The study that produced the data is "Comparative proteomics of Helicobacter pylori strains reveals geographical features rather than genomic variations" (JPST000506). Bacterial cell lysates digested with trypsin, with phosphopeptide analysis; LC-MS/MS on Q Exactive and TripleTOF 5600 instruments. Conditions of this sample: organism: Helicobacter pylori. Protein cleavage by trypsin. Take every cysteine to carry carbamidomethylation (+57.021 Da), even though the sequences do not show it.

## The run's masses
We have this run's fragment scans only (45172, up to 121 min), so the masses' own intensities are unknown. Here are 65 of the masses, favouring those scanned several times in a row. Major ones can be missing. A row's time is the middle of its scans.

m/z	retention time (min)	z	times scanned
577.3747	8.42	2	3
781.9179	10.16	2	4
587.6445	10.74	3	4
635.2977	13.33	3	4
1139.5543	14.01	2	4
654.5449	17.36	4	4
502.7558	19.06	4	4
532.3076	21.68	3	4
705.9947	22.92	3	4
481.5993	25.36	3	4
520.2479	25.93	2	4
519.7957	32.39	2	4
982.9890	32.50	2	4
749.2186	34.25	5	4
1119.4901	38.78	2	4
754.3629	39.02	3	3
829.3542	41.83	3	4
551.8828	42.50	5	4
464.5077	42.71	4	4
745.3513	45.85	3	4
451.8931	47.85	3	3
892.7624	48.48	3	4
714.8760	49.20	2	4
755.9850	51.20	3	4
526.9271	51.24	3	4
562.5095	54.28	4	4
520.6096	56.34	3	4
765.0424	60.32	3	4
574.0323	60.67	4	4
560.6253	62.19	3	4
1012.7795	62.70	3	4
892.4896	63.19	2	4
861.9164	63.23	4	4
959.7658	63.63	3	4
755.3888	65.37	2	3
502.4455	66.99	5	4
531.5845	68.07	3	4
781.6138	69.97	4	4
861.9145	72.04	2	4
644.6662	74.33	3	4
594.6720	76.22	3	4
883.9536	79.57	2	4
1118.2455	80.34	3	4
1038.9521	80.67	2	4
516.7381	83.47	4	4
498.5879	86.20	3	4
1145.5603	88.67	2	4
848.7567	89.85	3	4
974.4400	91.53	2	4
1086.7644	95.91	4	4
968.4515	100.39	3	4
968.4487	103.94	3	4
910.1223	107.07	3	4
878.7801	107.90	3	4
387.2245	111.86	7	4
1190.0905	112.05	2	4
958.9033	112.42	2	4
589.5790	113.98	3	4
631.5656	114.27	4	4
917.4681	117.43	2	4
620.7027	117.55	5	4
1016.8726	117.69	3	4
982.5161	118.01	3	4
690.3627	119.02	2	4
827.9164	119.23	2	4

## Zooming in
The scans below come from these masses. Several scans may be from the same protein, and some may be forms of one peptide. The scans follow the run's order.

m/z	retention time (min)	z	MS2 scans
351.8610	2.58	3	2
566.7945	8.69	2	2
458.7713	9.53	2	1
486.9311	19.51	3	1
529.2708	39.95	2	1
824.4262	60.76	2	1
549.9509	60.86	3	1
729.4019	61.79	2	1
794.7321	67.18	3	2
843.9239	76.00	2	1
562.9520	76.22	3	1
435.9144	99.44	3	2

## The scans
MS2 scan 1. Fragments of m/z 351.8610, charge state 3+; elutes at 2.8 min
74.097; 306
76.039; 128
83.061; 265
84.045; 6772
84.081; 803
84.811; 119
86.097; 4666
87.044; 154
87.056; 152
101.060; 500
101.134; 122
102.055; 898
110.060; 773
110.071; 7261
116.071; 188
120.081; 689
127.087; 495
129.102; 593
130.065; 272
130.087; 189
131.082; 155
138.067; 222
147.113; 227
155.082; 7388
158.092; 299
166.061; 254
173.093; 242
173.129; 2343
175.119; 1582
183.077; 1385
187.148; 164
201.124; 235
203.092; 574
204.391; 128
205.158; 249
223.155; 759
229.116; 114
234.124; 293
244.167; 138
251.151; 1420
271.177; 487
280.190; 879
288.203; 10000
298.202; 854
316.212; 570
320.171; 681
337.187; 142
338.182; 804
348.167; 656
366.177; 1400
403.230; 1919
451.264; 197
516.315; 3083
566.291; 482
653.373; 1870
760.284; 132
Call: EASLHLDLR
Match probability: 90%
Also possible: nothing close
Peak labels: y(1) at 175.12; y(2) at 288.20; y(3) at 403.23; y(4) at 516.32; y(5) at 653.37; y(1)-NH3 at 158.09; y(2)-NH3 at 271.18; b(2)-H2O at 183.08; a(1) at 102.06; a(2) at 173.09; int. SL-CO at 173.13; int. SL at 201.12; int. LH-CO at 223.16; int. LD at 229.12; int. LH at 251.15; int. SLH-H2O at 320.17; int. SLH at 338.18; int. HLD at 366.18; int. SLHL at 451.26; E-H2O immonium at 84.05; L/I immonium at 86.10; H immonium at 110.07

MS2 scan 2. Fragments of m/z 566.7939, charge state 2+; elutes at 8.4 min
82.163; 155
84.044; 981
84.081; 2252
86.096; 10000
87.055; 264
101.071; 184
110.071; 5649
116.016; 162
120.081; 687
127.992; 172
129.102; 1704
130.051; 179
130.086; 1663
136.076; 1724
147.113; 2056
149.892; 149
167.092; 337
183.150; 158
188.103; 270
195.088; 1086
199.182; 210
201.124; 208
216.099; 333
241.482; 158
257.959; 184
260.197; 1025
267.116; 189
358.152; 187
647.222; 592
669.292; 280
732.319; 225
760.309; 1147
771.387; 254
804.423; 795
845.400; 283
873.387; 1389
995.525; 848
Call: HGYECLLLK
Match probability: 99%
Also possible: nothing close
Peak labels: y(1) at 147.11; y(2) at 260.20; y(8) at 995.53; b(2) at 195.09; b(3) at 358.15; b(5) at 647.22; b(6) at 760.31; b(7) at 873.39; y(1)-H2O at 129.10; y(1)-NH3 at 130.09; a(2) at 167.09; a(6) at 732.32; a(7) at 845.40; E-H2O immonium at 84.04; K-NH3 immonium at 84.08; L/I immonium at 86.10; H immonium at 110.07; Y immonium at 136.08

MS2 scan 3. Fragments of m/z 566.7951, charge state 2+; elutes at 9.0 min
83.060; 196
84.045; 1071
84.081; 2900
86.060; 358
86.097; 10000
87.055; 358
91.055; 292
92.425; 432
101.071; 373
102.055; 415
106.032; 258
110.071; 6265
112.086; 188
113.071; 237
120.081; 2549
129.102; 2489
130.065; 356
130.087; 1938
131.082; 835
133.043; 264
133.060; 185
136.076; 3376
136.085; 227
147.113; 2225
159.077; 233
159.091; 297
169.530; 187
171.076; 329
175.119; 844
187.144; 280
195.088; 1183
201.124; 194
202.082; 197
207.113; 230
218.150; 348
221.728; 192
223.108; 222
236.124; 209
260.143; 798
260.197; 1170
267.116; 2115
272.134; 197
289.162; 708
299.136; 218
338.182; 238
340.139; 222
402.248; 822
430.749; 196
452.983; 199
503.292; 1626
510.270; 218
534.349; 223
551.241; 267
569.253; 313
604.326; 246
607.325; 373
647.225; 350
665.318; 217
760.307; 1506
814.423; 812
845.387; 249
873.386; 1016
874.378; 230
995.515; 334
The same precursor as scan 2. The peaks in common include that scan's b(2), b(5), b(6), b(7), y(1), y(2) and y(8).
Call: HGYECLLLK
Match probability: 99%
Also possible: nothing close
Peak labels: y(1) at 147.11; y(2) at 260.20; y(8) at 995.52; b(2) at 195.09; b(5) at 647.23; b(6) at 760.31; b(7) at 873.39; y(1)-H2O at 129.10; y(1)-NH3 at 130.09; b(3)-H2O at 340.14; E-H2O immonium at 84.05; K-NH3 immonium at 84.08; L/I immonium at 86.10; E immonium at 102.06; H immonium at 110.07; C(cam) immonium at 133.04; Y immonium at 136.08

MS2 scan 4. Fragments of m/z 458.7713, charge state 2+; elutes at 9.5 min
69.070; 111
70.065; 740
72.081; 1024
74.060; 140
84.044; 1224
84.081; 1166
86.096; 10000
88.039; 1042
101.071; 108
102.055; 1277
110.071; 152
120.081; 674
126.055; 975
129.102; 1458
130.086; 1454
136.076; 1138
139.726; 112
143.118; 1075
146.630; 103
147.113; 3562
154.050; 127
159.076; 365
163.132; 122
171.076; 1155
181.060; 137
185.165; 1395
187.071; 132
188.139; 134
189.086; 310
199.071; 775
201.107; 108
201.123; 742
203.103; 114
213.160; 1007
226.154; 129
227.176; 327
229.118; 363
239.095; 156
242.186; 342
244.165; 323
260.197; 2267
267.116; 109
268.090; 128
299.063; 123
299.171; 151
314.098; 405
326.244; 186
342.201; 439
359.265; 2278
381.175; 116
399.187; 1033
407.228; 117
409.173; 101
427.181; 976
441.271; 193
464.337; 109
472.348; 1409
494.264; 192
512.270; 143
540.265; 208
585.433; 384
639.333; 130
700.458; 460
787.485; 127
Call: ESDLIVIK
Match probability: 99%
Also possible: nothing close
Peak labels: y(1) at 147.11; y(2) at 260.20; y(3) at 359.27; y(4) at 472.35; y(5) at 585.43; y(6) at 700.46; y(7) at 787.49; y(1)-H2O at 129.10; y(1)-NH3 at 130.09; y(2)-H2O at 242.19; b(2)-H2O at 199.07; b(3)-H2O at 314.10; b(4)-H2O at 427.18; b(5)-H2O at 540.27; b(6)-H2O at 639.33; a(1) at 102.06; a(2) at 189.09; int. IV-CO at 185.17; int. DL-CO at 201.12; int. IV at 213.16; int. LI at 227.18; int. DL at 229.12; int. LIV at 326.24; int. DLI at 342.20; int. DLIV at 441.27; V immonium at 72.08; E-H2O immonium at 84.04; K-NH3 immonium at 84.08; L/I immonium at 86.10; D immonium at 88.04

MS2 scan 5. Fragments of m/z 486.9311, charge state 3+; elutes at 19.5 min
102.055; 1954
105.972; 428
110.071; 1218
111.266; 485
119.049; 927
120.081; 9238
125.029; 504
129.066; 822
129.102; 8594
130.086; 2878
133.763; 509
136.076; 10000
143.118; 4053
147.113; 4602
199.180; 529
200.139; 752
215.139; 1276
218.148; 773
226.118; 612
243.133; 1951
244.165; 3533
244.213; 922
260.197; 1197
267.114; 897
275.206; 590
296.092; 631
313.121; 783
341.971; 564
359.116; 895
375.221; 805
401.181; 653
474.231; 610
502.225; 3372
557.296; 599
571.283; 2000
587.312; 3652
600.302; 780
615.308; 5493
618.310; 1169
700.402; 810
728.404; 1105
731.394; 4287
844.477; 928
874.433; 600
Call: ERDTIILENDLK
Match probability: 99%
Also possible: nothing close
Peak labels: y(1) at 147.11; y(2) at 260.20; y(3) at 375.22; y(5) at 618.31; y(6) at 731.39; y(7) at 844.48; b(3) at 401.18; b(4) at 502.23; b(5) at 615.31; b(10)++ at 600.30; y(1)-H2O at 129.10; y(1)-NH3 at 130.09; a(1) at 102.06; a(4) at 474.23; a(5) at 587.31

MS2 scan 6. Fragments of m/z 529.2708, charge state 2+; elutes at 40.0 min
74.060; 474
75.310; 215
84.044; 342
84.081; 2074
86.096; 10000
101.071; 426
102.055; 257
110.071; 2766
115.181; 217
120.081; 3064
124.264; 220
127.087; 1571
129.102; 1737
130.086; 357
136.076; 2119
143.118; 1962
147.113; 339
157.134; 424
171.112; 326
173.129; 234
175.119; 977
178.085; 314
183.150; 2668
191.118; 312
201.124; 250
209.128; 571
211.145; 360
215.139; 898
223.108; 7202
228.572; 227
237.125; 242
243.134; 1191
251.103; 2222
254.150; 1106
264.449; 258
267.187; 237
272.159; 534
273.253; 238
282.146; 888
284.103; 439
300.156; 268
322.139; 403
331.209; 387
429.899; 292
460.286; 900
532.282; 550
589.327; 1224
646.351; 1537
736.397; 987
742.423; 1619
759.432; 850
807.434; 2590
Call: SYAFETALR
Match probability: 98%
Also possible: nothing close
Peak labels: y(1) at 175.12; y(4) at 460.29; y(5) at 589.33; y(6) at 736.40; y(7) at 807.43; b(2) at 251.10; b(3) at 322.14; a(2) at 223.11; T immonium at 74.06; E-H2O immonium at 84.04; L/I immonium at 86.10; E immonium at 102.06; F immonium at 120.08; Y immonium at 136.08

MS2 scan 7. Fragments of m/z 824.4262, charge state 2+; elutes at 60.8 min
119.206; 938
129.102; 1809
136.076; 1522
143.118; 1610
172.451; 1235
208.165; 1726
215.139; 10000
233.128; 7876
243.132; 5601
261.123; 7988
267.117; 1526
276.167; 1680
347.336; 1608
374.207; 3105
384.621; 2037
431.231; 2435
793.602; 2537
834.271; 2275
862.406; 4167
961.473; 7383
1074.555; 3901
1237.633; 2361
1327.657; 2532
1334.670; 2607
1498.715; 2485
Call: ELAPYLVDTQSHFK
Match probability: 90%
Also possible: nothing close
Peak labels: y(7) at 862.41; y(8) at 961.47; y(9) at 1074.56; y(10) at 1237.63; y(11) at 1334.67; b(2) at 243.13; y(1)-H2O at 129.10; a(2) at 215.14; int. PY-CO at 233.13; int. PY at 261.12; int. PYL at 374.21; Y immonium at 136.08

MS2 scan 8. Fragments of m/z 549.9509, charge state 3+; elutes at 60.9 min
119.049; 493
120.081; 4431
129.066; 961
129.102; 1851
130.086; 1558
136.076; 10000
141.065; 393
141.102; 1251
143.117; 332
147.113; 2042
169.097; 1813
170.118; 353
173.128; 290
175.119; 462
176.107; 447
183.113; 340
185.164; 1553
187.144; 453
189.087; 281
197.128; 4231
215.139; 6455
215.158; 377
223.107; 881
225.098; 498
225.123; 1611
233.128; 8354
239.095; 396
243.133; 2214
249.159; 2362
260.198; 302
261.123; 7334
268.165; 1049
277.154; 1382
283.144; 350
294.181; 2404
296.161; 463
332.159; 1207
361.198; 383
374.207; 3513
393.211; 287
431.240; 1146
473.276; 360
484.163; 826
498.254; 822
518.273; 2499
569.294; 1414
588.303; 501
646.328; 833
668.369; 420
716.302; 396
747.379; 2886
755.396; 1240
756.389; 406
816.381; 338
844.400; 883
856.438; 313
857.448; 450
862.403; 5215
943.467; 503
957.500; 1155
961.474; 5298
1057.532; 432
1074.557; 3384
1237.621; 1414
The same neutral mass as scan 7, in a different charge state and at about the same time. Recurring here: scan 7's b(2), y(7), y(8), y(9) and y(10).
Call: ELAPYLVDTQSHFK
Match probability: 99%
Also possible: nothing close
Peak labels: y(1) at 147.11; y(2) at 294.18; y(3) at 431.24; y(4) at 518.27; y(5) at 646.33; y(6) at 747.38; y(7) at 862.40; y(8) at 961.47; y(9) at 1074.56; y(10) at 1237.62; b(2) at 243.13; y(1)-H2O at 129.10; y(1)-NH3 at 130.09; y(2)-NH3 at 277.15; y(7)-H2O at 844.40; y(8)-H2O at 943.47; y(9)-NH3 at 1057.53; b(2)-H2O at 225.12; b(3)-H2O at 296.16; b(4)-H2O at 393.21; a(2) at 215.14; int. AP-CO at 141.10; int. AP at 169.10; int. SH at 225.10; int. PY-CO at 233.13; int. PY at 261.12; int. APY at 332.16; int. PYL at 374.21; int. PYLV at 473.28; int. PYLVD at 588.30; F immonium at 120.08; Y immonium at 136.08

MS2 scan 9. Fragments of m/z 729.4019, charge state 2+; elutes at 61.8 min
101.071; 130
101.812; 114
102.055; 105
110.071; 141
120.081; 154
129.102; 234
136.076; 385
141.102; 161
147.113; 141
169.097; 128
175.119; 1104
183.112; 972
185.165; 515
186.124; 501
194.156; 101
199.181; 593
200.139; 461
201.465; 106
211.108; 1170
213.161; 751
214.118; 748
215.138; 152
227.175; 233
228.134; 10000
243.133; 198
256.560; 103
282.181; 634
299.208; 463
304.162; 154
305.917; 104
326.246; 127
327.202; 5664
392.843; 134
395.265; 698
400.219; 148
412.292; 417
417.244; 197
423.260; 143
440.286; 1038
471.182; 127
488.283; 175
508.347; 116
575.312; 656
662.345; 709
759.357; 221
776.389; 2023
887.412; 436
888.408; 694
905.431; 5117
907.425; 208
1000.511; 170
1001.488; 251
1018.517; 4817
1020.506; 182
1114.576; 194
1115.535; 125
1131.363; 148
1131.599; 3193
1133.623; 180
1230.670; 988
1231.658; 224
Call: LNVLIENSSALER
Match probability: 99%
Also possible: nothing close
Peak labels: y(1) at 175.12; y(2) at 304.16; y(3) at 417.24; y(4) at 488.28; y(5) at 575.31; y(6) at 662.35; y(7) at 776.39; y(8) at 905.43; y(9) at 1018.52; y(10) at 1131.60; y(11) at 1230.67; b(2) at 228.13; b(3) at 327.20; b(4) at 440.29; y(3)-NH3 at 400.22; y(7)-NH3 at 759.36; y(8)-NH3 at 888.41; y(9)-H2O at 1000.51; y(9)-NH3 at 1001.49; y(10)-NH3 at 1114.58; b(2)-NH3 at 211.11; b(4)-NH3 at 423.26; a(2) at 200.14; a(3) at 299.21; a(4) at 412.29; int. VL-CO at 185.17; int. NV-CO at 186.12; int. LI-CO at 199.18; int. VL at 213.16; int. NV at 214.12; int. IE-CO at 215.14; int. LI at 227.18; int. IE at 243.13; int. VLI at 326.25; E immonium at 102.06

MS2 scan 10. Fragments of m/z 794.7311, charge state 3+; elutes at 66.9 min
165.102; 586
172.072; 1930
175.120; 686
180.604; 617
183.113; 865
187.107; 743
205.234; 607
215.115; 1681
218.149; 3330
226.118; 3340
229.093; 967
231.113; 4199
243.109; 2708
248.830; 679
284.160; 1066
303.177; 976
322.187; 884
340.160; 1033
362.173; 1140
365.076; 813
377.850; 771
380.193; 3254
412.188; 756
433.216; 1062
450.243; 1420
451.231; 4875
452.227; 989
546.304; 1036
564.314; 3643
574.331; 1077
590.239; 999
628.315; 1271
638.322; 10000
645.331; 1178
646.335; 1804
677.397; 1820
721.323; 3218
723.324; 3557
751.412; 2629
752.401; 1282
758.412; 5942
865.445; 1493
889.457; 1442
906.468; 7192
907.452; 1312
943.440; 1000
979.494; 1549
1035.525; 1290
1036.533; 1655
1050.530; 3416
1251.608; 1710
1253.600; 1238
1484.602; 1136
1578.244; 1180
Call: EIHAIINDPQNSANNISTFAGR
Match probability: 99%
Also possible: nothing close
Peak labels: y(1) at 175.12; y(3) at 303.18; y(4) at 450.24; y(6) at 638.32; y(7) at 751.41; y(8) at 865.45; y(9) at 979.49; y(10) at 1050.53; y(12) at 1251.61; b(3) at 380.19; b(4) at 451.23; b(4)++ at 226.12; b(5) at 564.31; b(6) at 677.40; b(8) at 906.47; y(2)-NH3 at 215.12; b(4)-H2O at 433.22; b(5)-H2O at 546.30; b(17)-H2O++ at 907.45; int. NN at 229.09; int. QN at 243.11; int. IHA at 322.19; int. PQN at 340.16

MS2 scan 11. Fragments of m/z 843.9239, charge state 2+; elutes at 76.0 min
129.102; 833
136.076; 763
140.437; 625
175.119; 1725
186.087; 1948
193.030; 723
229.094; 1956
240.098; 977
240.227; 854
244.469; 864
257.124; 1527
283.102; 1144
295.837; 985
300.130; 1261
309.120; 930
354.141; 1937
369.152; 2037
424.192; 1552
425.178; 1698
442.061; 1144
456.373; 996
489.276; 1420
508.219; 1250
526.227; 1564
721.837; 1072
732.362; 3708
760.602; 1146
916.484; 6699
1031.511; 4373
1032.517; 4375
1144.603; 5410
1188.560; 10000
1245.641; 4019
Call: QGANATLDALNESLNR
Match probability: 99%
Also possible: nothing close
Peak labels: y(1) at 175.12; y(4) at 489.28; y(6) at 732.36; y(8) at 916.48; y(9) at 1031.51; y(10) at 1144.60; y(11) at 1245.64; b(2) at 186.09; b(3) at 257.12; b(3)-NH3 at 240.10; b(4)-NH3 at 354.14; b(5)-H2O at 424.19; b(5)-NH3 at 425.18; b(6)-NH3 at 526.23; y(9) 13C at 1032.52

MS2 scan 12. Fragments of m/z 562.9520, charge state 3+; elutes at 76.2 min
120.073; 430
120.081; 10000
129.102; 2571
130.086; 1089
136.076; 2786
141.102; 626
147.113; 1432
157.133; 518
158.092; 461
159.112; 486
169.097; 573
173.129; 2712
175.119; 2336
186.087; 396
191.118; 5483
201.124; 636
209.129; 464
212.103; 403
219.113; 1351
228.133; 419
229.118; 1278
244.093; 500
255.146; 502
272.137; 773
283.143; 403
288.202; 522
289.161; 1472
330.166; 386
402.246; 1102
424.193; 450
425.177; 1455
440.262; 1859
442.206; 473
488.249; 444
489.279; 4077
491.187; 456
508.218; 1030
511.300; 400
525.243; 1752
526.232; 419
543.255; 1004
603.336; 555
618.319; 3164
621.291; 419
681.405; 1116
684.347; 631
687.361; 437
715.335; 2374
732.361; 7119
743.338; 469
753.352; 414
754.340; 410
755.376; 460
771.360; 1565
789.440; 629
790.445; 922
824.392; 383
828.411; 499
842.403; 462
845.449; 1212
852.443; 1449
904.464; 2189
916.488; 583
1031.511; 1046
Same neutral mass as scan 11, in a different charge state and at about the same time. Shared peaks include scan 11's b(2), y(1), y(4), y(6), y(8) and y(9).
Call: QGANATLDALNESLNR
Match probability: 99%
Also possible: nothing close
Peak labels: y(1) at 175.12; y(2) at 289.16; y(3) at 402.25; y(4) at 489.28; y(5) at 618.32; y(6) at 732.36; y(7) at 845.45; y(8) at 916.49; y(9) at 1031.51; b(2) at 186.09; b(5) at 442.21; b(6) at 543.26; b(8) at 771.36; b(9) at 842.40; y(2)-NH3 at 272.14; y(6)-NH3 at 715.34; y(7)-NH3 at 828.41; b(5)-H2O at 424.19; b(5)-NH3 at 425.18; b(6)-H2O at 525.24; b(6)-NH3 at 526.23; b(8)-H2O at 753.35; b(8)-NH3 at 754.34; b(9)-H2O at 824.39; a(2) at 158.09; int. SL-CO at 173.13; int. SL at 201.12; int. LN at 228.13; int. LD at 229.12; int. NE at 244.09; int. TLD at 330.17

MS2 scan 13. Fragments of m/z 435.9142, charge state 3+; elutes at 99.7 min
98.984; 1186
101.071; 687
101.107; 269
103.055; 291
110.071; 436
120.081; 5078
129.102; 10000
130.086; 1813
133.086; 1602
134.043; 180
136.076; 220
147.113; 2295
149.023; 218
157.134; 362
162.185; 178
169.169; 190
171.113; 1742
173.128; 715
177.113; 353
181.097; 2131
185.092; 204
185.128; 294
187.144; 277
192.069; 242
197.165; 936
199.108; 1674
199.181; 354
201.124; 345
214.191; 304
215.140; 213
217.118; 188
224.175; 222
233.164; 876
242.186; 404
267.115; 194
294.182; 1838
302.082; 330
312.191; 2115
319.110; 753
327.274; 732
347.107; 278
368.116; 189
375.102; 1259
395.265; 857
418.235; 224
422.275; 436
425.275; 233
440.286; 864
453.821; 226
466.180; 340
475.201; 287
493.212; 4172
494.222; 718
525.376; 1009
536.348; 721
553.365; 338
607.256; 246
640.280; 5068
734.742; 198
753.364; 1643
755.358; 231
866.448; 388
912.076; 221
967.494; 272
Call: GLVAVICEGLFK
Match probability: 65%
Also possible: nothing close
Peak labels: y(1) at 147.11; y(2) at 294.18; y(6) at 753.36; y(7) at 866.45; b(2) at 171.11; b(5) at 440.29; b(6) at 553.37; y(1)-H2O at 129.10; y(1)-NH3 at 130.09; b(5)-H2O at 422.28; a(3) at 242.19; a(6) at 525.38; K immonium at 101.11; F immonium at 120.08

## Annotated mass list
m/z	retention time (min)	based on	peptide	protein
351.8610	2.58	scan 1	EASLHLDLR	a variant or close relative of mutS2
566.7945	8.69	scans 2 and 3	HGYECLLLK	mutS2
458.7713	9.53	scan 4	ESDLIVIK	a variant or close relative of mutS2
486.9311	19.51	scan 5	ERDTIILENDLK	a variant or close relative of mutS2
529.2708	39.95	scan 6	SYAFETALR	mutS2
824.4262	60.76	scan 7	ELAPYLVDTQSHFK	a variant or close relative of mutS2
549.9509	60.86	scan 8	ELAPYLVDTQSHFK	a variant or close relative of mutS2
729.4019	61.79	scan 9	LNVLIENSSALER	mutS2
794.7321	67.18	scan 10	EIHAIINDPQNSANNISTFAGR	mutS2
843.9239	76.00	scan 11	QGANATLDALNESLNR	mutS2
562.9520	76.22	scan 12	QGANATLDALNESLNR	mutS2
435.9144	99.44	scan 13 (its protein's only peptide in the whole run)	GLVAVICEGLFK (uncertain)	ureI, if the peptide is right (rests on one peptide)

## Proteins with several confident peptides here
- Scans 1, 2, 3, 4, 5, 6, 7, 8, 9, 10, 11 and 12: 9 peptides of Endonuclease MutS2 (mutS2, O25338) or of its close relatives.